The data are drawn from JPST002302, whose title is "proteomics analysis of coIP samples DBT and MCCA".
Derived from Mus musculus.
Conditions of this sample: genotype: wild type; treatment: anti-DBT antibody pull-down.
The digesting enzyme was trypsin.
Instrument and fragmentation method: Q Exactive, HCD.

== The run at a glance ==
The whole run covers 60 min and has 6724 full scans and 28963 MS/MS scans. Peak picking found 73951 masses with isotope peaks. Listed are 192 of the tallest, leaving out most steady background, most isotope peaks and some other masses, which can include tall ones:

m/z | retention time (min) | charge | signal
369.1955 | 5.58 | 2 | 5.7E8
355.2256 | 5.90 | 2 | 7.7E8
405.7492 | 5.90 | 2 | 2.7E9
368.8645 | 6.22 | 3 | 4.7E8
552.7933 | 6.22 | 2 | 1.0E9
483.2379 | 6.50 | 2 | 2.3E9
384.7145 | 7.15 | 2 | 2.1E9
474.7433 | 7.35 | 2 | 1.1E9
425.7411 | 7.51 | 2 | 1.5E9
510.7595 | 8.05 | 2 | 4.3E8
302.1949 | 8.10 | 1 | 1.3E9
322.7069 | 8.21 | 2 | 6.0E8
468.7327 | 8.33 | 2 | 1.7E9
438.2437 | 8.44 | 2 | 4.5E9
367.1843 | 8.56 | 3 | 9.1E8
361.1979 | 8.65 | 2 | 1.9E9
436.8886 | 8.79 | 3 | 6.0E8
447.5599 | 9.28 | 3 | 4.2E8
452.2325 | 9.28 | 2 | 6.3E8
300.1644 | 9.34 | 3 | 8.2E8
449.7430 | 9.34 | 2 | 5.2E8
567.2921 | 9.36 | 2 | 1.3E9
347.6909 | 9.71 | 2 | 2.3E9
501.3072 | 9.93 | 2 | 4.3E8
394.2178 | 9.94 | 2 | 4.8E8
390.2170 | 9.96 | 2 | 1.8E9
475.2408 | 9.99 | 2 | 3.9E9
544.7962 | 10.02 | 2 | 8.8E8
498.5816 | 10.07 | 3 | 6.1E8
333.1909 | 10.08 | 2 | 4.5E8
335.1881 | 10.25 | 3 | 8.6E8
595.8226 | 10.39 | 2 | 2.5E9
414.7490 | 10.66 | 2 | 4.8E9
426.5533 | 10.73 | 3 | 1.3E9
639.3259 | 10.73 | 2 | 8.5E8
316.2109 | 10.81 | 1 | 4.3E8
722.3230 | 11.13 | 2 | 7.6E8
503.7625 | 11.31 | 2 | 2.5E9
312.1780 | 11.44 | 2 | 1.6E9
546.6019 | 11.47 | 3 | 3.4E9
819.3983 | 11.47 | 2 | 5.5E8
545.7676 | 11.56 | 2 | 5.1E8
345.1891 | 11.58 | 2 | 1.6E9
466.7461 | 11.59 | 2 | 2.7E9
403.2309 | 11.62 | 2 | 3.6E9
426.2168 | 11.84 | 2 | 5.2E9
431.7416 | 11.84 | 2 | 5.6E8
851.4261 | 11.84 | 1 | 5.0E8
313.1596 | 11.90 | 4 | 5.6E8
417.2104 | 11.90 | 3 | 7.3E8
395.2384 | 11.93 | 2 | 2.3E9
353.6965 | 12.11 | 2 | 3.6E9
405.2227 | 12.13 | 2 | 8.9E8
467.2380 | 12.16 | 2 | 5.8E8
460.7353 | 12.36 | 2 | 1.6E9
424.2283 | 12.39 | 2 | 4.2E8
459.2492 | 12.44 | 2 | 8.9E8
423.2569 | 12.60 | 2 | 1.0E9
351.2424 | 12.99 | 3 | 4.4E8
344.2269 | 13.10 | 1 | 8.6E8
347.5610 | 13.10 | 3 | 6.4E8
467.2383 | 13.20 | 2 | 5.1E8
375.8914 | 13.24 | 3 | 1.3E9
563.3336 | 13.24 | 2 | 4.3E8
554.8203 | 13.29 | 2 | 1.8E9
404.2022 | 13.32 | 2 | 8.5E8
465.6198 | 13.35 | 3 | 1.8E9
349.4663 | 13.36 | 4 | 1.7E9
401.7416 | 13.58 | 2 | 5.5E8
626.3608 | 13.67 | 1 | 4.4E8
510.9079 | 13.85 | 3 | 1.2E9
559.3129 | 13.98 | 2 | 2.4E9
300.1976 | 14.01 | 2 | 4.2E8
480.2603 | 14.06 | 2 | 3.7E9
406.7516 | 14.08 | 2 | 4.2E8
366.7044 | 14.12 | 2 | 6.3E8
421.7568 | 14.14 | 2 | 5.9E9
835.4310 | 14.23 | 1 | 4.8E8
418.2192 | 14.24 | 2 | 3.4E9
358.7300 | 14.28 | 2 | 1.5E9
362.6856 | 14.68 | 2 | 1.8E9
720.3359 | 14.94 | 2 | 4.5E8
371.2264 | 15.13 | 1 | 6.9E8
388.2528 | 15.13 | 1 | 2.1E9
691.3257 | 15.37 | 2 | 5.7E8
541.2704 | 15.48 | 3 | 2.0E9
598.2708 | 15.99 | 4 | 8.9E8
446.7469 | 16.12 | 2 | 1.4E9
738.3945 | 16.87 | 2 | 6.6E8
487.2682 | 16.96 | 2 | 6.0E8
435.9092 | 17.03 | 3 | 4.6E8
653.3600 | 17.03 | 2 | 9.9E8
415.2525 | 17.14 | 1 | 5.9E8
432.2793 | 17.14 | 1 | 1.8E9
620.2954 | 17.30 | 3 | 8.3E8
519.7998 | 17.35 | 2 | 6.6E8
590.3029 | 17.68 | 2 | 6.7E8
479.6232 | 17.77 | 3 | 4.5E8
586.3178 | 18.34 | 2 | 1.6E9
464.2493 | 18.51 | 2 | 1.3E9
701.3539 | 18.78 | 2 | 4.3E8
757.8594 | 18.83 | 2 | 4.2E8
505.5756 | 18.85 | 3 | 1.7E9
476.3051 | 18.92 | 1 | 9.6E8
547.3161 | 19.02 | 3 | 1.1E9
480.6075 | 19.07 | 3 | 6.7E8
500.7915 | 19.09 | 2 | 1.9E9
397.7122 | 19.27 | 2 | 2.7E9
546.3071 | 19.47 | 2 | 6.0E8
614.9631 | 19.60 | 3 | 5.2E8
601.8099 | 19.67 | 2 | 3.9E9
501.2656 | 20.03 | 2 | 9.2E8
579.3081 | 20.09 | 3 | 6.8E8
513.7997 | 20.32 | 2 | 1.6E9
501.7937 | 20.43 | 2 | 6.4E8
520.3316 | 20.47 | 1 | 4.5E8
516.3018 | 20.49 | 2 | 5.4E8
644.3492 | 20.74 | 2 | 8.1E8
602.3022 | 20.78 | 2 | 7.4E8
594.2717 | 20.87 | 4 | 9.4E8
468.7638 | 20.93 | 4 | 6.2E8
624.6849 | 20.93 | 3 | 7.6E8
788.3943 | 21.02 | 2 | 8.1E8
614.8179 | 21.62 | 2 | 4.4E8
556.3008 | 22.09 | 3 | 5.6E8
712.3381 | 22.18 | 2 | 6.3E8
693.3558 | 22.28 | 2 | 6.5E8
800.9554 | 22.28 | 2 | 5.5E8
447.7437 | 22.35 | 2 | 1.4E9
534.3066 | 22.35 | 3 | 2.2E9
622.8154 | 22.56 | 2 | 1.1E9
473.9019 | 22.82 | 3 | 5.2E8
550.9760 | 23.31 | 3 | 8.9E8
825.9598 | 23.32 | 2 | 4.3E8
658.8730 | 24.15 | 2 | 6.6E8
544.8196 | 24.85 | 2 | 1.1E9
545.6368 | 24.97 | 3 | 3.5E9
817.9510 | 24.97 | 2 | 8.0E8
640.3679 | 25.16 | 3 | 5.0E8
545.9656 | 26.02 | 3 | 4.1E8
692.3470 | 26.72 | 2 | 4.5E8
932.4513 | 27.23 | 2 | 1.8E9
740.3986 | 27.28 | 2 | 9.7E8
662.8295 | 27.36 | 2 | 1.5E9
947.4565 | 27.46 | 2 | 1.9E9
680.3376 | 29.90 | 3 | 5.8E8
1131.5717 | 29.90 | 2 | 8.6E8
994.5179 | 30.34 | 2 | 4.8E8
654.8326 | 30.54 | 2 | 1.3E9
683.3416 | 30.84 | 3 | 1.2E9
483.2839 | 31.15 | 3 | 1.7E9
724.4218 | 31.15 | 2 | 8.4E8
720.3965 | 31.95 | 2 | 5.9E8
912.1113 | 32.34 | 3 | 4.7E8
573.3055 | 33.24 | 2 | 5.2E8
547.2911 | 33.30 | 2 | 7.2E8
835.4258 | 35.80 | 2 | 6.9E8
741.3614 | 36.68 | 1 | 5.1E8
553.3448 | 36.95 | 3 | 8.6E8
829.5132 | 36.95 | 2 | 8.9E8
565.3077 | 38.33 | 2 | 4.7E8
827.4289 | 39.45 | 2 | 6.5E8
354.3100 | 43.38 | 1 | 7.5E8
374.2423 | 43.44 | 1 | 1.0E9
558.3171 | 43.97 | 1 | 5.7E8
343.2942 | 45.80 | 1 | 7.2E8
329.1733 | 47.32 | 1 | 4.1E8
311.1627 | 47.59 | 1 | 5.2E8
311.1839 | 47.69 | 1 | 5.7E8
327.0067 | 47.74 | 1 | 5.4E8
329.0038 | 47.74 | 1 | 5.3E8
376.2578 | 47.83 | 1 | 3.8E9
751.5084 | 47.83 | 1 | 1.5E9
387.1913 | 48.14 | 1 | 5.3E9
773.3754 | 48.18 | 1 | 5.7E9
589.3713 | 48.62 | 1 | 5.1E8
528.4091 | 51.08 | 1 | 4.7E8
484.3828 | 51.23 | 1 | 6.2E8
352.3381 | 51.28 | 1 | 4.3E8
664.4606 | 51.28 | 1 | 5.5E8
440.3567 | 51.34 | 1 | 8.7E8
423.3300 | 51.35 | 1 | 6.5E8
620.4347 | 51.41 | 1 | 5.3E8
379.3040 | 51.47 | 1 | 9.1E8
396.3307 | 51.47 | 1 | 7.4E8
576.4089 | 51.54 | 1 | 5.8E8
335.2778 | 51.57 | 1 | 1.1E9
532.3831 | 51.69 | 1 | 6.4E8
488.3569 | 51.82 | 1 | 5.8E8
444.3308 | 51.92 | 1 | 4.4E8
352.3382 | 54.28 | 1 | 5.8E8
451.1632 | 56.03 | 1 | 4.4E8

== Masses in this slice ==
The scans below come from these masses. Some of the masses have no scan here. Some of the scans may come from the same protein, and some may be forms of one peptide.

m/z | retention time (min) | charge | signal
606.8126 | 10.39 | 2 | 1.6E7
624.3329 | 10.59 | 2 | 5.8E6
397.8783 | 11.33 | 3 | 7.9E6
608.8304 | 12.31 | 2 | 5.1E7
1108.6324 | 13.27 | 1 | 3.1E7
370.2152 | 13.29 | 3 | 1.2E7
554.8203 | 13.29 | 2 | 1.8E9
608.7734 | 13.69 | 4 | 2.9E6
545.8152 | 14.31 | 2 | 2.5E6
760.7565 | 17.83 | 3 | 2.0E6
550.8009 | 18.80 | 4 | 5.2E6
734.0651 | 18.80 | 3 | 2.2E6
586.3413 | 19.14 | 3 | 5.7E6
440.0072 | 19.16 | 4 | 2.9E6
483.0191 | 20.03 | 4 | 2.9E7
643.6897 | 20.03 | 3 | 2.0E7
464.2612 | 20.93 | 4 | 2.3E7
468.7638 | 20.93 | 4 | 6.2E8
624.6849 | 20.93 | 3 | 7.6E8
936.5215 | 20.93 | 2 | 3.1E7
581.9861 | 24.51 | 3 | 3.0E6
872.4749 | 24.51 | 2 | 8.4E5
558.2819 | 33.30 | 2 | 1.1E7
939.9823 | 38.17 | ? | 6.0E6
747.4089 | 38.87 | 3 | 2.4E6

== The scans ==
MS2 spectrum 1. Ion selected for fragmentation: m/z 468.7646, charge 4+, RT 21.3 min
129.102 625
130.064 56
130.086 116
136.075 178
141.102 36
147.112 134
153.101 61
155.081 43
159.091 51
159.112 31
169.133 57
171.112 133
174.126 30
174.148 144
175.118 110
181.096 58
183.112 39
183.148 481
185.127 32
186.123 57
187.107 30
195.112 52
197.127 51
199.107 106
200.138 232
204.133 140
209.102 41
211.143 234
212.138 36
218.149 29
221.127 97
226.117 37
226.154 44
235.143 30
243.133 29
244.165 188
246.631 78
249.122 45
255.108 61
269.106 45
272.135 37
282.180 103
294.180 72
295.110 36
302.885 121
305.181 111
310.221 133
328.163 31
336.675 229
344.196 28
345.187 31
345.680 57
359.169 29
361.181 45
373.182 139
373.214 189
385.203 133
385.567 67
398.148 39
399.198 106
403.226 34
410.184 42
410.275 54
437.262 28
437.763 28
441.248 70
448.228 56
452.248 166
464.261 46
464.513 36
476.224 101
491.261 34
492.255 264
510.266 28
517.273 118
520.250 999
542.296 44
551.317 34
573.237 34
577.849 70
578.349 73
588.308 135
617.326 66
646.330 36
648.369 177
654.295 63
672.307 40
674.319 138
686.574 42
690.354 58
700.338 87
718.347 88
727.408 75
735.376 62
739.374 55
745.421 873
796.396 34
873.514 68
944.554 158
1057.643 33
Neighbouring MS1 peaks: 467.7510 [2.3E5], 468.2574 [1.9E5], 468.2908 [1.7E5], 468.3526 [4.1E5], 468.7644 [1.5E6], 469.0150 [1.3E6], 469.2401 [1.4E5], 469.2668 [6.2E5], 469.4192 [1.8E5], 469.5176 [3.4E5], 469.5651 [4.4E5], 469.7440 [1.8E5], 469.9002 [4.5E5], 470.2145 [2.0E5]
Matched peaks: [(129.102, "y1-H2O"), (130.086, "y1-NH3"), (147.112, "y1"), (169.133, "internal PV-CO"), (171.112, "internal PT-CO"), (181.096, "internal PT-H2O"), (183.148, "internal PI-CO"), (185.127, "internal IA"), (186.123, "y2-H2O"), (187.107, "y2-NH3"), (195.112, "internal PP"), (197.127, "internal PV"), (199.107, "internal PT"), (200.138, "internal AK"), (204.133, "y2"), (211.143, "internal PI"), (221.127, "internal TF-CO"), (226.154, "internal KP"), (249.122, "internal TF"), (255.108, "b2-NH3"), (272.135, "b2"), (282.180, "internal PIA"), (294.180, "internal PPV"), (305.181, "y3"), (344.196, "internal PVF"), (345.187, "a3"), (373.182, "b3"), (373.214, "y7(2+)"), (385.567, "y11(3+)"), (399.198, "b7-H2O(2+)"), (410.275, "internal PIAK"), (437.262, "y8(2+)"), (437.763, "y8(2+)+i"), (441.248, "b12(3+)"), (452.248, "y4"), (464.261, "precursor-H2O(4+)"), (464.513, "precursor-H2O(4+)+i"), (491.261, "b9-H2O(2+)"), (492.255, "a4"), (520.250, "b4"), (542.296, "internal PPVFT"), (551.317, "y5"), (577.849, "y11(2+)"), (578.349, "y11(2+)+i"), (648.369, "y6"), (690.354, "a6"), (700.338, "b6-H2O"), (718.347, "b6"), (727.408, "y7-H2O"), (745.421, "y7"), (873.514, "y8"), (944.554, "y9"), (1057.643, "y10")]
Potential peptides:
- DRTFPTPIAKPPVFTGK | firm
Protein: Lipoamide acyltransferase component of branched-chain alpha-keto acid dehydrogenase complex, mitochondrial (Dbt, P53395)

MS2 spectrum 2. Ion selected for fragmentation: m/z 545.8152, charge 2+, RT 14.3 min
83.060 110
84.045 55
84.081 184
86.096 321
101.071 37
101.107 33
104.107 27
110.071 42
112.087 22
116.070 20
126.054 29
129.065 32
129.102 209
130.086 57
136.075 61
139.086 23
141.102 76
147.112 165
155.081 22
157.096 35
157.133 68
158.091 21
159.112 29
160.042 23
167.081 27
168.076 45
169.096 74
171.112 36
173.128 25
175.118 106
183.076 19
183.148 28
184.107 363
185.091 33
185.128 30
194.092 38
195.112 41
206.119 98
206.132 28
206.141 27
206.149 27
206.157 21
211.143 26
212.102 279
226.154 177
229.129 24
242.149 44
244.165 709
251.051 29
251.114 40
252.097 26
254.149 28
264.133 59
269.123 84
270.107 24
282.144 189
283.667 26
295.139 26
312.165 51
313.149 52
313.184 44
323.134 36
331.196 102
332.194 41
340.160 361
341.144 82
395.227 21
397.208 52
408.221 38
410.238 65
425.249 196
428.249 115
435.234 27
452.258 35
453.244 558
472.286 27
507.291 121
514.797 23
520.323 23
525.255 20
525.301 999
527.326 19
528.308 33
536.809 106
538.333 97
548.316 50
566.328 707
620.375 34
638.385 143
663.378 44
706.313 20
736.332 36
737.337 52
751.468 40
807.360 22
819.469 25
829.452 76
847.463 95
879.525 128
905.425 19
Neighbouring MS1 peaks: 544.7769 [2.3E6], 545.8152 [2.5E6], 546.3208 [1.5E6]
Matched peaks: [(84.045, "immonium Q-NH3"), (84.081, "immonium K-NH3"), (86.096, "immonium L/I"), (101.071, "a1"), (101.107, "immonium K"), (129.065, "internal GA"), (129.102, "y1-H2O"), (130.086, "y1-NH3"), (147.112, "y1"), (157.096, "internal PS-CO"), (157.133, "internal AI-CO"), (167.081, "internal PS-H2O"), (183.148, "internal LP-CO"), (184.107, "a2"), (185.091, "internal PS"), (185.128, "internal AI"), (194.092, "b2-H2O"), (195.112, "internal PP"), (211.143, "internal LP"), (212.102, "b2"), (226.154, "y2-H2O"), (242.149, "internal GAI"), (244.165, "y2"), (251.114, "b3-H2O"), (252.097, "b3-NH3"), (254.149, "y5-H2O(2+)"), (264.133, "internal PPS-H2O"), (269.123, "b3"), (282.144, "internal PPS"), (312.165, "a4"), (313.184, "y3-H2O"), (323.134, "b4-NH3"), (331.196, "y3"), (340.160, "b4"), (395.227, "internal LPPS"), (410.238, "y4-H2O"), (425.249, "a5"), (428.249, "y4"), (435.234, "b5-H2O"), (453.244, "b5"), (507.291, "y5-H2O"), (525.301, "y5"), (536.809, "precursor-H2O(2+)"), (538.333, "a6"), (548.316, "b6-H2O"), (566.328, "b6"), (620.375, "y6-H2O"), (638.385, "y6"), (663.378, "b7"), (751.468, "y7"), (819.469, "a9"), (829.452, "b9-H2O"), (847.463, "b9"), (879.525, "y9")]
Potential peptides:
- QT(-18.01)GAILPPSPK | good
Protein: Lipoamide acyltransferase component of branched-chain alpha-keto acid dehydrogenase complex, mitochondrial (Dbt, P53395)

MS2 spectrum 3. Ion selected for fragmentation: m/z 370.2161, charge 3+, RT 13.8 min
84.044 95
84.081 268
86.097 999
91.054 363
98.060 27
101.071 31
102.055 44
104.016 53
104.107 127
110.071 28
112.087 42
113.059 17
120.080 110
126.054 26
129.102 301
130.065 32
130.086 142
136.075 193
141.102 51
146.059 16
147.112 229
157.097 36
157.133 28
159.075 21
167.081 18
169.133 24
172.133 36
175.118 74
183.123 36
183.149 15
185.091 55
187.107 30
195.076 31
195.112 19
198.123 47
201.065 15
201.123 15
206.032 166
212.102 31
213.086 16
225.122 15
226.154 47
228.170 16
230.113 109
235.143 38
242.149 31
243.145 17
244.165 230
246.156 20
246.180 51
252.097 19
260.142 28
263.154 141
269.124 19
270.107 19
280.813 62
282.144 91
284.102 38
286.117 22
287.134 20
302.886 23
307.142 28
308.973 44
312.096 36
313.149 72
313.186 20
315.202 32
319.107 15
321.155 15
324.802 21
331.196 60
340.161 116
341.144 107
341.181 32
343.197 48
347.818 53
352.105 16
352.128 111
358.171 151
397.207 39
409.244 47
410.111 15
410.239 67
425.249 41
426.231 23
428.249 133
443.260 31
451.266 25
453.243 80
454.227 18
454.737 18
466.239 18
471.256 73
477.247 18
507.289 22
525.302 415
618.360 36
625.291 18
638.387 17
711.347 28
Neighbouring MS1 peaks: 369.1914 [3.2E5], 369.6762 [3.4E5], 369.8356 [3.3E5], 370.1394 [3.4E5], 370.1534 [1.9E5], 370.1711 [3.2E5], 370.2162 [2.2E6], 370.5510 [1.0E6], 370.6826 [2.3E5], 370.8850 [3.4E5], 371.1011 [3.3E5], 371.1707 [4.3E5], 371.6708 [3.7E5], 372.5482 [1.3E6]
Relative to scan 2, this peptide measures about 18.01 Da heavier. Recurring here: scan 2's y1, y2, y3, y4, y5 and y6. Moved by the same mass: that scan's b2 to 230.113, b3 to 287.134, b4 to 358.171, b5 to 471.256.
Matched peaks: [(84.044, "immonium Q-NH3"), (84.081, "immonium K-NH3"), (86.097, "immonium L/I"), (101.071, "a1"), (129.102, "y1-H2O"), (130.086, "y1-NH3"), (147.112, "y1"), (157.097, "y3-H2O(2+)"), (159.075, "internal TG"), (167.081, "internal PS-H2O"), (185.091, "internal PS"), (195.112, "internal PP"), (212.102, "b2-H2O"), (213.086, "b2-NH3"), (226.154, "y2-H2O"), (230.113, "b2"), (242.149, "internal GAI"), (244.165, "y2"), (263.154, "y5(2+)"), (269.124, "b3-H2O"), (270.107, "b3-NH3"), (282.144, "internal PPS"), (287.134, "b3"), (313.186, "y3-H2O"), (331.196, "y3"), (340.161, "b4-H2O"), (341.144, "b4-NH3"), (343.197, "internal TGAI"), (358.171, "b4"), (410.239, "y4-H2O"), (428.249, "y4"), (443.260, "a5"), (453.243, "b5-H2O"), (454.227, "b5-NH3"), (471.256, "b5"), (507.289, "y5-H2O"), (525.302, "y5"), (638.387, "y6")]
Potential peptides:
- QTGAILPPSPK | firm
Protein: Lipoamide acyltransferase component of branched-chain alpha-keto acid dehydrogenase complex, mitochondrial (Dbt, P53395)

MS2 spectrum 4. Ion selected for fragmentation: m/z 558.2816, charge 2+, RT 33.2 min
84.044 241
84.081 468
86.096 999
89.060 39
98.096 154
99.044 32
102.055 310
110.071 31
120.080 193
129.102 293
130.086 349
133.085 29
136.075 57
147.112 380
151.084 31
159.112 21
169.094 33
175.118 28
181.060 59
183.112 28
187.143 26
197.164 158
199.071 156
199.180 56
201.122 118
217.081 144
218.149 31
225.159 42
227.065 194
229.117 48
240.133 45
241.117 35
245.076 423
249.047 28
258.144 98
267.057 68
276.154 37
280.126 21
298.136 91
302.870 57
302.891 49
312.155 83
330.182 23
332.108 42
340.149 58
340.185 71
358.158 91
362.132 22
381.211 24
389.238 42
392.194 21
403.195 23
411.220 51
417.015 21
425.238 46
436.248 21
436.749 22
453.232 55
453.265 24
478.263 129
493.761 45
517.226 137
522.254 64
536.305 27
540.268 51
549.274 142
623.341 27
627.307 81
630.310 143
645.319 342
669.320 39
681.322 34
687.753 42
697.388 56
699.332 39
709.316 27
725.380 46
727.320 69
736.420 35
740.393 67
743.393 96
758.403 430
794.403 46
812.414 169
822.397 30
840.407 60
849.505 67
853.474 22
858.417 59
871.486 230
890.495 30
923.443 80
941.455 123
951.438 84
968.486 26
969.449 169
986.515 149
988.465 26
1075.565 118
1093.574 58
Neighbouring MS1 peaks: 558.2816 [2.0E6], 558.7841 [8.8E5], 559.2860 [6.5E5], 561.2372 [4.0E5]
Matched peaks: none
Potential peptides: unassigned

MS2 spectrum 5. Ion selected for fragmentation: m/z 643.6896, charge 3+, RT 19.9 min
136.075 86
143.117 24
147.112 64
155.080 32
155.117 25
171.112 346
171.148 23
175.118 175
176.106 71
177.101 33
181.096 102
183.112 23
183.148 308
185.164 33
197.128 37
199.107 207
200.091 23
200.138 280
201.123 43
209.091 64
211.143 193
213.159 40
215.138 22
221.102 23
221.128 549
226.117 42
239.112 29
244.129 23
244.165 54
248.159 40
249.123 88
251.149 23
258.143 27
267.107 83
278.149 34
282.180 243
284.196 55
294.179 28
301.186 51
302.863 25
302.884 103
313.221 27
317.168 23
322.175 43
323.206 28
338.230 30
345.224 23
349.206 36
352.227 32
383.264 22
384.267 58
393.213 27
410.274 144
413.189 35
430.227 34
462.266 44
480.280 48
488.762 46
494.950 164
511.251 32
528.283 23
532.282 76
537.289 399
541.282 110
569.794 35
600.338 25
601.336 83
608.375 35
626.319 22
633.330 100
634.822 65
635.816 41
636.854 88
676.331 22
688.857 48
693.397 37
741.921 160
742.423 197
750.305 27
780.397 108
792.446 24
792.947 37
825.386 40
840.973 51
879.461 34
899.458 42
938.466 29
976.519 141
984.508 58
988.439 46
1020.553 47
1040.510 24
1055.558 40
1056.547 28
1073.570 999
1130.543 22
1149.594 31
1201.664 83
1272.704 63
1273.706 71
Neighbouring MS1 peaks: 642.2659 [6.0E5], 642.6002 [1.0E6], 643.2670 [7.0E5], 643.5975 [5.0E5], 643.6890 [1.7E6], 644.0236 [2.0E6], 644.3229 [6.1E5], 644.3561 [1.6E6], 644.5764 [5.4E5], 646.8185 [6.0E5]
Matched peaks: [(171.112, "internal PT-CO"), (175.118, "y1"), (181.096, "internal PT-H2O"), (183.148, "internal PI-CO"), (197.128, "internal PV"), (199.107, "internal PT"), (200.138, "internal AK"), (211.143, "internal PI"), (221.128, "a2"), (249.123, "b2"), (282.180, "internal PIA"), (294.179, "internal PPV"), (313.221, "internal IAK"), (317.168, "y5(2+)"), (323.206, "internal KPP"), (410.274, "internal PIAK"), (480.280, "internal PTPIA"), (488.762, "y8(2+)"), (528.283, "y9-H2O(2+)"), (532.282, "y4"), (537.289, "y9(2+)"), (601.336, "y10(2+)"), (608.375, "internal PTPIAK"), (633.330, "y5"), (636.854, "y11(2+)"), (693.397, "y12(2+)"), (741.921, "y13(2+)"), (742.423, "y13(2+)+i"), (780.397, "y6"), (792.446, "y14(2+)"), (792.947, "y14(2+)+i"), (840.973, "y15(2+)"), (879.461, "y7"), (976.519, "y8"), (1055.558, "y9-H2O"), (1056.547, "y9-NH3"), (1073.570, "y9"), (1201.664, "y10"), (1272.704, "y11"), (1273.706, "y11+i")]
Potential peptides:
- TFPTPIAKPPVFTGK(+57.02)DR | fair
Protein: Lipoamide acyltransferase component of branched-chain alpha-keto acid dehydrogenase complex, mitochondrial (Dbt, P53395), if the peptide is right

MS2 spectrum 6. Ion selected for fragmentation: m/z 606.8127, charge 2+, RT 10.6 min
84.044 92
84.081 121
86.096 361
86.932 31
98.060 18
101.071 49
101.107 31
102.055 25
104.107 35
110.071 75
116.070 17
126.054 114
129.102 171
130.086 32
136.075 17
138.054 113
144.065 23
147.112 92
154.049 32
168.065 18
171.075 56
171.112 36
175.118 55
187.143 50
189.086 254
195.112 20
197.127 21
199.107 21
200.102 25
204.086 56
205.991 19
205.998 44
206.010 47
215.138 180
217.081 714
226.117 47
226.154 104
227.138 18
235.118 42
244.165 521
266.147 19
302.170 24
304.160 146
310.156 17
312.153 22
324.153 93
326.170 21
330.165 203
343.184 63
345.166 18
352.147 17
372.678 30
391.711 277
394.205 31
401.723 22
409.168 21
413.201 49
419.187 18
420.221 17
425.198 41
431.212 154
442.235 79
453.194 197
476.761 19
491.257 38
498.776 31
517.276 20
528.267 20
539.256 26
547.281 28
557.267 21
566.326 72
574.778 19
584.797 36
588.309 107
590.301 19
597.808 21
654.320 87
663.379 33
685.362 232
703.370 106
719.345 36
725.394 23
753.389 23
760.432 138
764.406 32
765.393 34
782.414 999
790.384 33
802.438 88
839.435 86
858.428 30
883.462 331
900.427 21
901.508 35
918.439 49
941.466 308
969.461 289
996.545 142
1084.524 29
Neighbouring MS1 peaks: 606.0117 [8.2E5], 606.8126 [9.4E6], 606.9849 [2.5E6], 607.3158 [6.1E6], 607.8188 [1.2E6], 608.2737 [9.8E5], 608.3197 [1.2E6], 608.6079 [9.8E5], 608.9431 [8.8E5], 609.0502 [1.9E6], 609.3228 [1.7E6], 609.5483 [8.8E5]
Matched peaks: none
Potential peptides: no confident match

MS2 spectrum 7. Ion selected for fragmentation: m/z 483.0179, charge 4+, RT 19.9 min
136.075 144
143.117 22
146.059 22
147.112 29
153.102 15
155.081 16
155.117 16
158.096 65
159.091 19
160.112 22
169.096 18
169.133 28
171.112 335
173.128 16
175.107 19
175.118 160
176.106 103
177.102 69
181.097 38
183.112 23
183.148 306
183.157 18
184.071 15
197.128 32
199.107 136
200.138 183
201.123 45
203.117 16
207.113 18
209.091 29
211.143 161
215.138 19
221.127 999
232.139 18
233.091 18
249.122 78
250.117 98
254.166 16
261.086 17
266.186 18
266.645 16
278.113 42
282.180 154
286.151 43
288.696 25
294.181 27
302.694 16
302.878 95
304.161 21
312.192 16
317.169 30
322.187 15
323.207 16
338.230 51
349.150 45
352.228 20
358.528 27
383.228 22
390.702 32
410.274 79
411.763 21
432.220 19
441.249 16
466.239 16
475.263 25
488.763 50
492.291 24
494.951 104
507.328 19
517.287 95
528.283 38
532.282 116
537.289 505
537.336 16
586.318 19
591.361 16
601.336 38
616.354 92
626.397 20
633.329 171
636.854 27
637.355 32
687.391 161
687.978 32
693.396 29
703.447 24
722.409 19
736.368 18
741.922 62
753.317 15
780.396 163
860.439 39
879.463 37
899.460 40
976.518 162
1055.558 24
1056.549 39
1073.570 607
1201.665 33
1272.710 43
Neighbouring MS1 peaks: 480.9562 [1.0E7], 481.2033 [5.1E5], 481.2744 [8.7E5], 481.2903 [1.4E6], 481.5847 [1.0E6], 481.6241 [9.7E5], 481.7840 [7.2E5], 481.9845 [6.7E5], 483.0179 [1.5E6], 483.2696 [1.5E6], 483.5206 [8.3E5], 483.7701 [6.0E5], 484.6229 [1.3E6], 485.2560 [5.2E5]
Matched peaks: [(159.091, "y3(3+)"), (169.133, "internal PV-CO"), (171.112, "internal PT-CO"), (175.118, "y1"), (181.097, "internal PT-H2O"), (183.148, "internal PI-CO"), (197.128, "internal PV"), (199.107, "internal PT"), (200.138, "internal AK"), (211.143, "internal PI"), (221.127, "a2"), (249.122, "b2"), (266.645, "y4(2+)"), (282.180, "internal PIA"), (294.181, "internal PPV"), (312.192, "internal TPI"), (317.169, "y5(2+)"), (323.207, "internal KPP"), (358.528, "y9(3+)"), (383.228, "internal TPIA"), (390.702, "y6(2+)"), (410.274, "internal PIAK"), (441.249, "internal PPVF"), (475.263, "y3"), (488.763, "y8(2+)"), (494.951, "y13(3+)"), (507.328, "internal PIAKP"), (517.287, "b10-NH3(2+)"), (528.283, "y9-H2O(2+)"), (532.282, "y4"), (537.289, "y9(2+)"), (601.336, "y10(2+)"), (633.329, "y5"), (636.854, "y11(2+)"), (637.355, "y11(2+)+i"), (693.396, "y12(2+)"), (741.922, "y13(2+)"), (780.396, "y6"), (879.463, "y7"), (976.518, "y8"), (1055.558, "y9-H2O"), (1056.549, "y9-NH3"), (1073.570, "y9"), (1201.665, "y10"), (1272.710, "y11")]
Potential peptides:
- TFPTPIAKPPVFTGK(+57.02)DR | fair
Protein: Lipoamide acyltransferase component of branched-chain alpha-keto acid dehydrogenase complex, mitochondrial (Dbt, P53395), if the peptide is right

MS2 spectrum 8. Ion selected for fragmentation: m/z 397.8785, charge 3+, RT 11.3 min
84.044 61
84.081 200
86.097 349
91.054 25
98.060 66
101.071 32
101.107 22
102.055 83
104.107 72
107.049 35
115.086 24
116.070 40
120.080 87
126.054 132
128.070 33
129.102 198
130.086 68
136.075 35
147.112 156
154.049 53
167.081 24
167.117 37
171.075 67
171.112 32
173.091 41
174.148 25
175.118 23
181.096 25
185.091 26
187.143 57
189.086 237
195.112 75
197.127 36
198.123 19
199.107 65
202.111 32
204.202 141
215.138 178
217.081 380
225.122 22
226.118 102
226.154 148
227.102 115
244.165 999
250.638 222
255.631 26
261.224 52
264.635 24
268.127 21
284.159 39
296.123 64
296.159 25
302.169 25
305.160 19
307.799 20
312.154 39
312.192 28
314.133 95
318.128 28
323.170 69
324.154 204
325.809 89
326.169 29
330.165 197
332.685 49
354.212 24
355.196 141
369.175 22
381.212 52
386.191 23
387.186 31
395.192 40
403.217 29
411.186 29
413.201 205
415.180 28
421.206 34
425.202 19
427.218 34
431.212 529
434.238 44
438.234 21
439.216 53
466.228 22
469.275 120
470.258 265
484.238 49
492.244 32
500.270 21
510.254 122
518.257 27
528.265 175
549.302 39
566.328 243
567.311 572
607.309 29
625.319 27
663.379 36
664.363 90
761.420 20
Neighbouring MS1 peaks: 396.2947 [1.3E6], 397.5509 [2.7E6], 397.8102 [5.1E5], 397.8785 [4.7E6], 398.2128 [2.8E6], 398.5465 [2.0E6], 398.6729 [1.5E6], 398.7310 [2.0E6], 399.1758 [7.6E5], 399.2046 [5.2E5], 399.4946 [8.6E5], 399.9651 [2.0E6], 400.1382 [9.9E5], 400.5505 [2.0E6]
Matched peaks: [(84.044, "immonium E-H2O"), (84.081, "immonium K-NH3"), (86.097, "immonium L/I"), (101.107, "immonium K"), (102.055, "immonium E"), (129.102, "y1-H2O"), (130.086, "y1-NH3"), (147.112, "y1"), (167.117, "internal PP-CO"), (171.112, "internal TP-CO"), (181.096, "internal TP-H2O"), (187.143, "internal IT-CO"), (189.086, "a2"), (195.112, "internal PP"), (197.127, "internal IT-H2O"), (199.107, "internal TP"), (215.138, "internal IT"), (217.081, "b2"), (226.154, "y2-H2O"), (227.102, "internal PQ(+0.98)"), (244.165, "y2"), (284.159, "y5(2+)"), (296.159, "internal TPP"), (302.169, "a3"), (312.154, "b3-H2O"), (312.192, "internal ITP"), (324.154, "internal PPQ(+0.98)"), (330.165, "b3"), (332.685, "y6(2+)"), (355.196, "y3-H2O"), (381.212, "y7(2+)"), (403.217, "a4"), (413.201, "b4-H2O"), (421.206, "internal PPPQ(+0.98)"), (431.212, "b4"), (470.258, "y4"), (500.270, "a5"), (510.254, "b5-H2O"), (518.257, "internal PPPPQ(+0.98)"), (528.265, "b5"), (567.311, "y5"), (607.309, "b6-H2O"), (625.319, "b6"), (664.363, "y6"), (761.420, "y7")]
Potential peptides:
- SEITPPPPQ(+0.98)PK | fair
Protein: Lipoamide acyltransferase component of branched-chain alpha-keto acid dehydrogenase complex, mitochondrial (Dbt, P53395), if the peptide is right

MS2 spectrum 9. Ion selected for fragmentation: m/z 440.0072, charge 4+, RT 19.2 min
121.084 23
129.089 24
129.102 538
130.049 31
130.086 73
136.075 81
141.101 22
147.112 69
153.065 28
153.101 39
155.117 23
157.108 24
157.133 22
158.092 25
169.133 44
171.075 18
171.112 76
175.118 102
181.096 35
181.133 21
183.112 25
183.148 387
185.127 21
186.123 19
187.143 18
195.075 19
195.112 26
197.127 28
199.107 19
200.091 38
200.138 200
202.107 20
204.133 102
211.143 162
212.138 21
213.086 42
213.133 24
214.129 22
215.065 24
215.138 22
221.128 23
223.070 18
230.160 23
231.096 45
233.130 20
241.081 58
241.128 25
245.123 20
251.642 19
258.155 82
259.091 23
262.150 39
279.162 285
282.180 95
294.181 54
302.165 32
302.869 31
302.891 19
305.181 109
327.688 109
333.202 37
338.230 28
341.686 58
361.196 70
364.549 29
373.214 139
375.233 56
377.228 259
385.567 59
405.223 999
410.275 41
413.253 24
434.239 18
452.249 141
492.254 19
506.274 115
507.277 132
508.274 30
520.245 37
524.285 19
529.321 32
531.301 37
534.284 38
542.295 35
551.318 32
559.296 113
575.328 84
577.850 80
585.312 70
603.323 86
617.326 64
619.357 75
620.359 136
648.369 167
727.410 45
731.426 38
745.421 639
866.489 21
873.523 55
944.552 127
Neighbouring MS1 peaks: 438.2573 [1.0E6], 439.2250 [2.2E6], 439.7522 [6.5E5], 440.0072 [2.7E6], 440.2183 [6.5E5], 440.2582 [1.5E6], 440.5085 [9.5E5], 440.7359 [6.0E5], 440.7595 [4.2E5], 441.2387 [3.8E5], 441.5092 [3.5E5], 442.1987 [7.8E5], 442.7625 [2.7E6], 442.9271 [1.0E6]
Relative to scan 1, this peptide measures about 115.03 Da lighter. The peaks in common include scan 1's y5, y6, y7, y7(2+), y8, y9, y11(2+) and y11(3+). Shifted by that mass: that scan's b3 to 258.155 (b2 here), b4 to 405.223 (b3 here), b6 to 603.323 (b5 here).
Matched peaks: [(129.102, "y1-H2O"), (130.086, "y1-NH3"), (147.112, "y1"), (157.133, "internal IA-CO"), (169.133, "internal PV-CO"), (171.112, "internal PT-CO"), (181.096, "internal PT-H2O"), (183.148, "internal PI-CO"), (185.127, "internal IA"), (186.123, "y2-H2O"), (195.112, "internal PP"), (197.127, "internal PV"), (199.107, "internal PT"), (200.138, "internal AK"), (204.133, "y2"), (211.143, "internal PI"), (230.160, "a2"), (241.128, "b2-NH3"), (251.642, "b4(2+)"), (258.155, "b2"), (282.180, "internal PIA"), (294.181, "internal PPV"), (302.165, "b5(2+)"), (305.181, "y3"), (341.686, "b6-H2O(2+)"), (373.214, "y7(2+)"), (377.228, "a3"), (385.567, "y11(3+)"), (405.223, "b3"), (410.275, "internal PIAK"), (434.239, "y4-H2O"), (452.249, "y4"), (529.321, "y10(2+)"), (542.295, "internal PPVFT"), (551.318, "y5"), (575.328, "a5"), (577.850, "y11(2+)"), (585.312, "b5-H2O"), (603.323, "b5"), (648.369, "y6"), (727.410, "y7-H2O"), (745.421, "y7"), (866.489, "b8-H2O"), (873.523, "y8"), (944.552, "y9")]
Potential peptides:
- RTFPTPIAKPPVFTGK | firm
Protein: Lipoamide acyltransferase component of branched-chain alpha-keto acid dehydrogenase complex, mitochondrial (Dbt, P53395)

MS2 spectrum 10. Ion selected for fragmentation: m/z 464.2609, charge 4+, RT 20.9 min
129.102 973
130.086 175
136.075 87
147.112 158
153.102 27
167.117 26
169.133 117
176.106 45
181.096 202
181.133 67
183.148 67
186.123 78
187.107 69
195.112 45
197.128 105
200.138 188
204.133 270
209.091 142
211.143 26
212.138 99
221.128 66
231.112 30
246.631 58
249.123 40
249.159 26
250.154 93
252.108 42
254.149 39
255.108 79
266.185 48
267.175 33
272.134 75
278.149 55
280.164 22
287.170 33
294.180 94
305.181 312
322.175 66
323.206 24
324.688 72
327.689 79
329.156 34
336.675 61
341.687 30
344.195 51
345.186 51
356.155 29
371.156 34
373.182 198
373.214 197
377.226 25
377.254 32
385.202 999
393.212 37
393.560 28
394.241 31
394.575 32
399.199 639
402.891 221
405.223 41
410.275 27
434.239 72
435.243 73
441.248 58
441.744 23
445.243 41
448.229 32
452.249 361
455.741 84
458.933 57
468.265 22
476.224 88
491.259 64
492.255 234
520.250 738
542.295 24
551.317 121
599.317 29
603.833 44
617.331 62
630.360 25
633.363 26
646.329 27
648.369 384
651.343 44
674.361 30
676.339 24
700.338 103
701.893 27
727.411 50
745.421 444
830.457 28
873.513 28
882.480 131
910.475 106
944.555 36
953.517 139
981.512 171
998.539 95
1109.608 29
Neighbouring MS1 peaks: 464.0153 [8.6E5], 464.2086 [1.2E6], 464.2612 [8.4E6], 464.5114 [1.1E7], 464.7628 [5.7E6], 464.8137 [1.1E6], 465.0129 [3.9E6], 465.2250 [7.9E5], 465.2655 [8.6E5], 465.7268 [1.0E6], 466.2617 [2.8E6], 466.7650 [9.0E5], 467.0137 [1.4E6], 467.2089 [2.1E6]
Compared with scan 1, the neutral mass is about 18.01 Da lighter. Recurring here: that scan's y3, y4, y5, y6, y7, y7(2+), y8 and y9. Shifted by that mass, divided by the ion's charge: scan 1's b6 to 700.338, b12(3+) to 435.243.
Matched peaks: [(129.102, "y1-H2O"), (130.086, "y1-NH3"), (147.112, "y1"), (153.102, "internal PT(-18.01)-CO"), (167.117, "internal PP-CO"), (169.133, "internal PV-CO"), (181.096, "internal PT(-18.01)"), (183.148, "internal PI-CO"), (186.123, "y2-H2O"), (187.107, "y2-NH3"), (195.112, "internal PP"), (197.128, "internal PV"), (200.138, "internal AK"), (204.133, "y2"), (211.143, "internal PI"), (221.128, "internal TF-CO"), (231.112, "internal TF-H2O"), (249.123, "internal TF"), (255.108, "b2-NH3"), (272.134, "b2"), (278.149, "internal PT(-18.01)P"), (287.170, "y3-H2O"), (294.180, "internal T(-18.01)PI"), (305.181, "y3"), (323.206, "internal KPP"), (324.688, "y6(2+)"), (344.195, "internal PVF"), (345.186, "a3"), (356.155, "b3-NH3"), (373.182, "b3"), (373.214, "y7(2+)"), (394.241, "internal AKPP"), (399.199, "b7(2+)"), (402.891, "b11(3+)"), (405.223, "internal RTF"), (410.275, "internal PIAK"), (434.239, "y4-H2O"), (435.243, "b12(3+)"), (441.248, "internal PPVF"), (445.243, "internal PVFT"), (452.249, "y4"), (455.741, "b8(2+)"), (468.265, "b13(3+)"), (491.259, "b9(2+)"), (492.255, "a4"), (520.250, "b4"), (542.295, "internal PPVFT"), (551.317, "y5"), (599.317, "internal PPVFTG"), (603.833, "b11(2+)"), (630.360, "y6-H2O"), (648.369, "y6"), (700.338, "b6"), (701.893, "b13(2+)"), (727.411, "y7-H2O"), (745.421, "y7"), (873.513, "y8"), (882.480, "a8"), (910.475, "b8"), (944.555, "y9"), (953.517, "a9"), (981.512, "b9"), (1109.608, "b10")]
Potential peptides:
- DRTFPT(-18.01)PIAKPPVFTGK | good
Protein: Lipoamide acyltransferase component of branched-chain alpha-keto acid dehydrogenase complex, mitochondrial (Dbt, P53395)

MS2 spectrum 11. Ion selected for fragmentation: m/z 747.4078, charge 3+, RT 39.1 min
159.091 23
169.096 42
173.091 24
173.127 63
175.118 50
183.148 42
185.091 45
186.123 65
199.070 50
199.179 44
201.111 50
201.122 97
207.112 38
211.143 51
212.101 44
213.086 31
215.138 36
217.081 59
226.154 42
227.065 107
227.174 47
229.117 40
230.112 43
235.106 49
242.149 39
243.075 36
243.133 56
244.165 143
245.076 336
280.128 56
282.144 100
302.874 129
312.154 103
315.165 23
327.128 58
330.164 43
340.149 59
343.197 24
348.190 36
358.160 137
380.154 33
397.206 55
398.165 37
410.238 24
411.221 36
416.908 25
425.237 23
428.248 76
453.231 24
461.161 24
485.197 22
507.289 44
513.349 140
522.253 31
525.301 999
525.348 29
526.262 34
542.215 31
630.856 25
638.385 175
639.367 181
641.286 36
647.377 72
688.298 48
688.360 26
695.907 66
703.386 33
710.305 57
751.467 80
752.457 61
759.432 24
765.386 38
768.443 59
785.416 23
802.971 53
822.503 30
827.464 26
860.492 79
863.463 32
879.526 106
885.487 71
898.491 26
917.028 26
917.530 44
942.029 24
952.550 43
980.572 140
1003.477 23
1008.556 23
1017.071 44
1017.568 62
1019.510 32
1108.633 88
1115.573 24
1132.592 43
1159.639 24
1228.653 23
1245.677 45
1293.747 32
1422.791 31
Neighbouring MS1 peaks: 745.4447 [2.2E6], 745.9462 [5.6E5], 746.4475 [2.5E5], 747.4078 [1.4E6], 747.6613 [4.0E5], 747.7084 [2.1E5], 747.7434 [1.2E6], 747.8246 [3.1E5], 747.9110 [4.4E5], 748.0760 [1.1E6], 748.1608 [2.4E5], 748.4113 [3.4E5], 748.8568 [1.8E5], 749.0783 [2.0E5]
Compared with scan 3, this peptide measures about 1131.58 Da heavier. The peaks in common include that scan's y2, y4, y5 and y6.
Matched peaks: [(173.127, "internal LS-CO"), (183.148, "internal LP-CO"), (185.091, "internal PS"), (199.179, "internal IL-CO"), (201.122, "internal LS"), (207.112, "internal SF-CO"), (211.143, "internal LP"), (212.101, "internal QT-H2O"), (215.138, "internal LE-CO"), (217.081, "a2"), (226.154, "y2-H2O"), (227.065, "b2-H2O"), (227.174, "internal IL"), (229.117, "internal DI"), (230.112, "internal QT"), (235.106, "internal SF"), (242.149, "internal GAI"), (243.133, "internal LE"), (244.165, "y2"), (245.076, "b2"), (282.144, "internal PPS"), (315.165, "internal EK(+57.02)"), (330.164, "a3"), (340.149, "b3-H2O"), (343.197, "internal TGAI"), (348.190, "internal LSF"), (358.160, "b3"), (410.238, "y4-H2O"), (411.221, "y4-NH3"), (428.248, "y4"), (453.231, "b4-H2O"), (507.289, "y5-H2O"), (525.301, "y5"), (638.385, "y6"), (647.377, "y12(2+)"), (703.386, "y13-NH3(2+)"), (751.467, "y7"), (759.432, "y14-H2O(2+)"), (768.443, "y14(2+)"), (822.503, "y8"), (879.526, "y9"), (885.487, "y16(2+)"), (942.029, "y17(2+)"), (980.572, "y10"), (1108.633, "y11"), (1132.592, "b9"), (1293.747, "y12"), (1422.791, "y13")]
Potential peptides:
- EDILSFLEK(+57.02)QTGAILPPSPK | good
Protein: Lipoamide acyltransferase component of branched-chain alpha-keto acid dehydrogenase complex, mitochondrial (Dbt, P53395)

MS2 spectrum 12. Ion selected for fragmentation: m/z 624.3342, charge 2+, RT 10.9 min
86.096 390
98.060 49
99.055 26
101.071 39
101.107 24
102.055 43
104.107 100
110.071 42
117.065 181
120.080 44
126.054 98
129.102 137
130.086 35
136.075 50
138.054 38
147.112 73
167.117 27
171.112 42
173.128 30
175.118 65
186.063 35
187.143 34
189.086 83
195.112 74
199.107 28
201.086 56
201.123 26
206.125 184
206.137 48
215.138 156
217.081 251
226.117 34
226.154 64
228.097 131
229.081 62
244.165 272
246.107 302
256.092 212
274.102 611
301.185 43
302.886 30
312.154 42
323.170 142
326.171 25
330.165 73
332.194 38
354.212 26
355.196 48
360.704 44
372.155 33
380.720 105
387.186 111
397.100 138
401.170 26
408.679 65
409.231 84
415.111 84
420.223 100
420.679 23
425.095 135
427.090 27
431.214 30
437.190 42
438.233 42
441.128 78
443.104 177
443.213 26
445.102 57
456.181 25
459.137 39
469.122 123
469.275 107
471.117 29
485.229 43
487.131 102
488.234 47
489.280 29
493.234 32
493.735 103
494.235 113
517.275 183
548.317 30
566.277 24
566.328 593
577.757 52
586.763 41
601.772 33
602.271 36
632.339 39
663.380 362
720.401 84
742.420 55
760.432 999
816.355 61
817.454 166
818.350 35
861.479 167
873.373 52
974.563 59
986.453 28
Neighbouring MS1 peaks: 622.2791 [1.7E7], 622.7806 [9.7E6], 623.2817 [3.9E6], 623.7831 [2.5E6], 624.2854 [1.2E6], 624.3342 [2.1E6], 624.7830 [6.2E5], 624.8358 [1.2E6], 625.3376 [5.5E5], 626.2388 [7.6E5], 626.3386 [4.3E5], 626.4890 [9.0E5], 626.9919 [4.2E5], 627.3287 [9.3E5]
Matched peaks: [(86.096, "immonium L/I"), (101.071, "immonium Q"), (101.107, "immonium K"), (102.055, "immonium E"), (117.065, "a1"), (129.102, "y1-H2O"), (130.086, "y1-NH3"), (147.112, "y1"), (167.117, "internal PP-CO"), (171.112, "internal TP-CO"), (187.143, "internal IT-CO"), (195.112, "internal PP"), (199.107, "internal TP"), (215.138, "internal IT"), (226.117, "internal PQ"), (226.154, "y2-H2O"), (244.165, "y2"), (246.107, "a2"), (256.092, "b2-H2O"), (274.102, "b2"), (323.170, "internal PPQ"), (332.194, "y6(2+)"), (354.212, "y3-H2O"), (355.196, "y3-NH3"), (380.720, "y7(2+)"), (387.186, "b3"), (420.223, "internal PPPQ"), (469.275, "y4"), (488.234, "b4"), (517.275, "internal PPPPQ"), (566.328, "y5"), (663.380, "y6"), (760.432, "y7"), (861.479, "y8"), (974.563, "y9")]
Potential peptides:
- (+57.02)-SEITPPPPQPK | fair
Protein: Lipoamide acyltransferase component of branched-chain alpha-keto acid dehydrogenase complex, mitochondrial (Dbt, P53395), if the peptide is right

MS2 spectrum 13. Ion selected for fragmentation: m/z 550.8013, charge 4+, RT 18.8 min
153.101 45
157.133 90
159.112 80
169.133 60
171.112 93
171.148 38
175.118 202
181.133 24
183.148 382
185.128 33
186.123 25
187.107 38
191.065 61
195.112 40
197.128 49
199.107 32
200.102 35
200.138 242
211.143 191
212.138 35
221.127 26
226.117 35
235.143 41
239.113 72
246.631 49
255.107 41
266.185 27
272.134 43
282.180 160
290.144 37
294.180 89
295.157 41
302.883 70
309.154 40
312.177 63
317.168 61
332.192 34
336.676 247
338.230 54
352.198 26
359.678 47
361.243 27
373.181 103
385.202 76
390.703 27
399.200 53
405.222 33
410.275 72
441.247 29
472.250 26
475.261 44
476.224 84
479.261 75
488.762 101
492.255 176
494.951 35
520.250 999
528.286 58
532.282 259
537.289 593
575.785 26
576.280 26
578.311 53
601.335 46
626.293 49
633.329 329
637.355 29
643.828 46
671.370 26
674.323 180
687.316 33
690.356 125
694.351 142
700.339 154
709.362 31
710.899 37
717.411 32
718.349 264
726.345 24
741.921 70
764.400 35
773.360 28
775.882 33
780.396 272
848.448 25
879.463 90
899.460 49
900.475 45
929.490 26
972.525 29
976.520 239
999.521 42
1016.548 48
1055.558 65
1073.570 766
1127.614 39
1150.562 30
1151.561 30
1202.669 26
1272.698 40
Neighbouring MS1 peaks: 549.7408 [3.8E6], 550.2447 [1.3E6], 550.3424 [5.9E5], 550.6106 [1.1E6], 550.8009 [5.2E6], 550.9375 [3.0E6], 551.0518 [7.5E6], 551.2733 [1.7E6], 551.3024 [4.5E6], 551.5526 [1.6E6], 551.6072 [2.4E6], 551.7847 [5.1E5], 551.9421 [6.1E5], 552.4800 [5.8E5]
Relative to scan 1, the neutral mass is about 328.15 Da heavier. The peaks in common include that scan's b2, b3, b4, b6 and b12(3+). Shifted by that mass: scan 1's y1 to 475.261 (y3 here), y2 to 532.282 (y4 here), y3 to 633.329 (y5 here), y4 to 780.396 (y6 here), y5 to 879.463 (y7 here).
Matched peaks: [(157.133, "internal IA-CO"), (169.133, "internal PV-CO"), (171.112, "internal PT-CO"), (175.118, "y1"), (183.148, "internal PI-CO"), (185.128, "internal IA"), (195.112, "internal PP"), (197.128, "internal PV"), (199.107, "internal PT"), (200.138, "internal AK"), (211.143, "internal PI"), (255.107, "b2-NH3"), (272.134, "b2"), (282.180, "internal PIA"), (290.144, "y2"), (294.180, "internal PPV"), (309.154, "b5(2+)"), (317.168, "y5(2+)"), (359.678, "b6(2+)"), (373.181, "b3"), (390.703, "y6(2+)"), (399.200, "b7-H2O(2+)"), (405.222, "internal RTF"), (410.275, "internal PIAK"), (441.247, "b12(3+)"), (475.261, "y3"), (488.762, "y8(2+)"), (492.255, "a4"), (494.951, "y13(3+)"), (520.250, "b4"), (528.286, "y9-H2O(2+)"), (532.282, "y4"), (537.289, "y9(2+)"), (601.335, "y10(2+)"), (633.329, "y5"), (690.356, "a6"), (700.339, "b6-H2O"), (710.899, "b13(2+)"), (718.349, "b6"), (741.921, "y13(2+)"), (780.396, "y6"), (879.463, "y7"), (976.520, "y8"), (999.521, "b9"), (1055.558, "y9-H2O"), (1073.570, "y9"), (1127.614, "b10"), (1272.698, "y11")]
Potential peptides:
- DRTFPTPIAKPPVFTGK(+57.02)DR | good
Protein: Lipoamide acyltransferase component of branched-chain alpha-keto acid dehydrogenase complex, mitochondrial (Dbt, P53395)

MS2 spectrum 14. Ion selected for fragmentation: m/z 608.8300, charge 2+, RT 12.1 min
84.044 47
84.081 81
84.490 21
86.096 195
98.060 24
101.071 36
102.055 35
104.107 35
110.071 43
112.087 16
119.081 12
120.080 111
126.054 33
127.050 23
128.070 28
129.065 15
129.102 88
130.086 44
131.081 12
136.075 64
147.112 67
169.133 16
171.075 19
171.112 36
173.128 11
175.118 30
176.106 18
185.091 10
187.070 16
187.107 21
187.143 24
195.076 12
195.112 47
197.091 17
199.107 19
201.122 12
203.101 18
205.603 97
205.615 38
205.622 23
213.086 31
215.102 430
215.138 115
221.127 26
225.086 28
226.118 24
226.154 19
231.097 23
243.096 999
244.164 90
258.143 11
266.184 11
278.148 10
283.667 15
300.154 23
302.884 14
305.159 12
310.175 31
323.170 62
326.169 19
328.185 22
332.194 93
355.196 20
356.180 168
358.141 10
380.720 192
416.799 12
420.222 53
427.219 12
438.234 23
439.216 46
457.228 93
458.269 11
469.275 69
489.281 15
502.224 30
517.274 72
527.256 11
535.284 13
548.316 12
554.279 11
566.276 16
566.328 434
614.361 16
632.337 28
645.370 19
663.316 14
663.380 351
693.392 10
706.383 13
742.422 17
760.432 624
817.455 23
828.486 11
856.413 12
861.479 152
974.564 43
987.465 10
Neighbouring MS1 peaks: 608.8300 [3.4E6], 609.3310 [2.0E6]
Matched peaks: [(84.044, "immonium E-H2O"), (84.081, "immonium K-NH3"), (86.096, "immonium L/I"), (101.071, "immonium Q"), (102.055, "immonium E"), (129.102, "y1-H2O"), (130.086, "y1-NH3"), (147.112, "y1"), (171.112, "internal TP-CO"), (187.143, "internal IT-CO"), (195.112, "internal PP"), (199.107, "internal TP"), (215.102, "a2"), (215.138, "internal IT"), (225.086, "b2-H2O"), (226.118, "internal PQ"), (226.154, "y2-H2O"), (243.096, "b2"), (244.164, "y2"), (283.667, "y5(2+)"), (323.170, "internal PPQ"), (328.185, "a3"), (332.194, "y6(2+)"), (355.196, "y3-NH3"), (356.180, "b3"), (380.720, "y7(2+)"), (420.222, "internal PPPQ"), (439.216, "b4-H2O"), (457.228, "b4"), (469.275, "y4"), (517.274, "internal PPPPQ"), (554.279, "b5"), (566.328, "y5"), (663.380, "y6"), (760.432, "y7"), (861.479, "y8"), (974.564, "y9")]
Potential peptides:
- (+26.02)-SEITPPPPQPK | good
Protein: Lipoamide acyltransferase component of branched-chain alpha-keto acid dehydrogenase complex, mitochondrial (Dbt, P53395)

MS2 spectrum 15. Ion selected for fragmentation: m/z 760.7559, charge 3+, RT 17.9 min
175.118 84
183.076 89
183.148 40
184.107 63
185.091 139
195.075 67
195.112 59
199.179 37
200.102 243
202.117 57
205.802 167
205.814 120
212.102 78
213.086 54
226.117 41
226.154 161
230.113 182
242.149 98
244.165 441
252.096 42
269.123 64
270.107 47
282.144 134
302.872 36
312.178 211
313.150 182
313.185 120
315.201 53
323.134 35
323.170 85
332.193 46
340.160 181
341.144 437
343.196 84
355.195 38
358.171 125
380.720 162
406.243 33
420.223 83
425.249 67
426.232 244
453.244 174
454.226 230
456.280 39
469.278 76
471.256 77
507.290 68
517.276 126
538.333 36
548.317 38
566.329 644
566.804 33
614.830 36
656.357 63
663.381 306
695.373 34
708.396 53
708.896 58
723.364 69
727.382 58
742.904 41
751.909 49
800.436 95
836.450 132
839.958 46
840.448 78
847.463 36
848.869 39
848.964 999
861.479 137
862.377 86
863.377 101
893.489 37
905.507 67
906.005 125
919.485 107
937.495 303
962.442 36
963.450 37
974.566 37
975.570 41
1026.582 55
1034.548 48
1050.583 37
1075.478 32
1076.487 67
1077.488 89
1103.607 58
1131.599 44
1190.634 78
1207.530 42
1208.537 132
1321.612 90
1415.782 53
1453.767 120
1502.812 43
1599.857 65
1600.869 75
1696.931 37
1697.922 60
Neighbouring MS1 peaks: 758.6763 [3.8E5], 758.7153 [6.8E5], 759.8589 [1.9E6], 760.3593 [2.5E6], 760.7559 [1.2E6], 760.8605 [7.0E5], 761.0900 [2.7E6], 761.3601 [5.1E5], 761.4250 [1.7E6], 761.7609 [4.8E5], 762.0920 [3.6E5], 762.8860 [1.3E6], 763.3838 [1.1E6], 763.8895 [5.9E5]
Against scan 3, the neutral mass is about 1171.62 Da heavier. Shared peaks include scan 3's b2, b4, b5 and y2. Shifted by that mass, divided by the ion's charge: scan 3's y3 to 1502.812 (y14 here), y4 to 1599.857 (y15 here), y5 to 1696.931 (y16 here), y5(2+) to 848.964 (y16(2+) here).
Matched peaks: [(185.091, "internal PS"), (195.112, "internal PP"), (202.117, "a2"), (212.102, "b2-H2O"), (213.086, "b2-NH3"), (226.117, "internal PQ"), (226.154, "y2-H2O"), (230.113, "b2"), (242.149, "internal GAI"), (244.165, "y2"), (269.123, "b3-H2O"), (270.107, "b3-NH3"), (282.144, "internal PPS"), (313.185, "internal SPK"), (323.170, "internal PPQ"), (332.193, "y6(2+)"), (340.160, "b4-H2O"), (341.144, "b4-NH3"), (343.196, "internal TGAI"), (355.195, "y3-NH3"), (358.171, "b4"), (380.720, "y7(2+)"), (420.223, "internal PPPQ"), (453.244, "b5-H2O"), (454.226, "b5-NH3"), (469.278, "y4"), (471.256, "b5"), (507.290, "internal PPSPK"), (517.276, "internal PPPPQ"), (566.329, "y5"), (656.357, "internal PKSEIT"), (663.381, "y6"), (708.396, "y13(2+)"), (708.896, "y13(2+)+i"), (742.904, "y14-H2O(2+)"), (751.909, "y14(2+)"), (800.436, "y15(2+)"), (839.958, "y16-H2O(2+)"), (840.448, "y16-NH3(2+)"), (847.463, "b9-H2O"), (848.964, "y16(2+)"), (861.479, "y8"), (905.507, "y17(2+)"), (906.005, "y17(2+)+i"), (974.566, "y9"), (975.570, "y9+i"), (1103.607, "y10"), (1190.634, "y11"), (1415.782, "y13"), (1502.812, "y14"), (1599.857, "y15"), (1600.869, "b16-NH3"), (1696.931, "y16"), (1697.922, "b17-NH3")]
Potential peptides:
- QTGAILPPSPKSEITPPPPQPK | firm
Protein: Lipoamide acyltransferase component of branched-chain alpha-keto acid dehydrogenase complex, mitochondrial (Dbt, P53395)

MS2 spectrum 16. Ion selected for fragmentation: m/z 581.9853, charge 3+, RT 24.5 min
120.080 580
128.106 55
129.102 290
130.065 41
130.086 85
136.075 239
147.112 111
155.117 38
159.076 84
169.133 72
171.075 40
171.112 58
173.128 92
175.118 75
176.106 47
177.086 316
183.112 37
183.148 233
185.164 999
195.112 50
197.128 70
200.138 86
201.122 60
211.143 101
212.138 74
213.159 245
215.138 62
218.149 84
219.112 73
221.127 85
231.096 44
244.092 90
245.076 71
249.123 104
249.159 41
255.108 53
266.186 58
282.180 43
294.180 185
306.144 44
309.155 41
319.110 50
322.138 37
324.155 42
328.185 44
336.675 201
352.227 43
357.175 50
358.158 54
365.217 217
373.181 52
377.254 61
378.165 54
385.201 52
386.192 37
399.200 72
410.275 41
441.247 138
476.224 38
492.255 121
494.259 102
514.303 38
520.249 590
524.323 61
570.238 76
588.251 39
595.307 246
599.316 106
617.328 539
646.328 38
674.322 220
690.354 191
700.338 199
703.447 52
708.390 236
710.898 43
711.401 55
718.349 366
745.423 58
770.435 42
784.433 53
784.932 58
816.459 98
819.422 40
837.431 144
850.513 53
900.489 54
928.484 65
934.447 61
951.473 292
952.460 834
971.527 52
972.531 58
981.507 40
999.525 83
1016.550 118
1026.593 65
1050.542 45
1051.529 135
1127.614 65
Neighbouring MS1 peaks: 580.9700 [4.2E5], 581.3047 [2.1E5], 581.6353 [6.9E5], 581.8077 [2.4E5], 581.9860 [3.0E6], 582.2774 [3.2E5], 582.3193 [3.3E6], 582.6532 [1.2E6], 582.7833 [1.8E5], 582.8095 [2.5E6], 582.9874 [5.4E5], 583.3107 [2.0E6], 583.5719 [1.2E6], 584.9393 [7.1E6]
Compared with scan 1, the neutral mass is about 128.10 Da lighter. Recurring here: that scan's b3, b4 and b6. Moved by the same mass: that scan's y3 to 177.086 (y2 here), y4 to 324.155 (y3 here), y7 to 617.328 (y6 here), y8 to 745.423 (y7 here), y9 to 816.459 (y8 here).
Matched peaks: [(120.080, "immonium F"), (159.076, "y2-H2O"), (177.086, "y2"), (255.108, "b2-NH3"), (282.180, "internal PIA"), (294.180, "internal PPV"), (306.144, "y3-H2O"), (309.155, "b5(2+)"), (324.155, "y3"), (373.181, "b3"), (399.200, "b7-H2O(2+)"), (410.275, "internal PIAK"), (441.247, "internal PPVF"), (492.255, "a4"), (520.249, "b4"), (599.316, "y6-H2O"), (617.328, "y6"), (690.354, "a6"), (700.338, "b6-H2O"), (710.898, "b13(2+)"), (711.401, "b13(2+)+i"), (718.349, "b6"), (745.423, "y7"), (784.433, "b14(2+)"), (784.932, "b14(2+)+i"), (816.459, "y8"), (900.489, "a8"), (928.484, "b8"), (971.527, "a9"), (972.531, "a9+i"), (981.507, "b9-H2O"), (999.525, "b9"), (1026.593, "y10"), (1127.614, "b10")]
Potential peptides:
- DRTFPTPIAKPPVFTG | firm
Protein: Lipoamide acyltransferase component of branched-chain alpha-keto acid dehydrogenase complex, mitochondrial (Dbt, P53395)

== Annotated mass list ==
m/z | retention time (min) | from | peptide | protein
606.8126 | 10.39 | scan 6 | unlabelled | -
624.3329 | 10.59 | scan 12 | (+57.02)-SEITPPPPQPK (uncertain) | Dbt, if the peptide is right
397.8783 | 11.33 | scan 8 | SEITPPPPQ(+0.98)PK (uncertain) | Dbt, if the peptide is right
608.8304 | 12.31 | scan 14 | (+26.02)-SEITPPPPQPK | Dbt
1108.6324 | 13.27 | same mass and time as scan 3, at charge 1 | QTGAILPPSPK | Dbt
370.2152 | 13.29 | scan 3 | QTGAILPPSPK | Dbt
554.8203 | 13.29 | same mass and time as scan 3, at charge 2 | QTGAILPPSPK | Dbt
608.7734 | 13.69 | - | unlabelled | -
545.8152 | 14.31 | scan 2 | QT(-18.01)GAILPPSPK | Dbt
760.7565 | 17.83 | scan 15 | QTGAILPPSPKSEITPPPPQPK | Dbt
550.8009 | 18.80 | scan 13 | DRTFPTPIAKPPVFTGK(+57.02)DR | Dbt
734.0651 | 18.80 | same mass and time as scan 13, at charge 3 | DRTFPTPIAKPPVFTGK(+57.02)DR | Dbt
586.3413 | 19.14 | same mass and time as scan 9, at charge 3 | RTFPTPIAKPPVFTGK | Dbt
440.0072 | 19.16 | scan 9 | RTFPTPIAKPPVFTGK | Dbt
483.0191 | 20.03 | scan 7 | TFPTPIAKPPVFTGK(+57.02)DR (uncertain) | Dbt, if the peptide is right
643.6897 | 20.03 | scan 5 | TFPTPIAKPPVFTGK(+57.02)DR (uncertain) | Dbt, if the peptide is right
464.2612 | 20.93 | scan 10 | DRTFPT(-18.01)PIAKPPVFTGK | Dbt
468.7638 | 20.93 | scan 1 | DRTFPTPIAKPPVFTGK | Dbt
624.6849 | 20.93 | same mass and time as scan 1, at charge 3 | DRTFPTPIAKPPVFTGK | Dbt
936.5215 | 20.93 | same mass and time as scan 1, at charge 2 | DRTFPTPIAKPPVFTGK | Dbt
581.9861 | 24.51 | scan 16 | DRTFPTPIAKPPVFTG | Dbt
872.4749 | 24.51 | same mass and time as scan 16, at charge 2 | DRTFPTPIAKPPVFTG | Dbt
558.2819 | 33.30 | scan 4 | unlabelled | -
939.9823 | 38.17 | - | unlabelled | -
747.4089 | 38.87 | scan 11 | EDILSFLEK(+57.02)QTGAILPPSPK | Dbt

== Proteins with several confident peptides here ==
- Scans 1, 2, 3, 9, 10, 11, 13, 14, 15 and 16: 8 peptides of Lipoamide acyltransferase component of branched-chain alpha-keto acid dehydrogenase complex, mitochondrial (Dbt, P53395). These scans cover residues 203-252 of its 482 residues. Scans 5, 7, 8 and 12 may belong here too.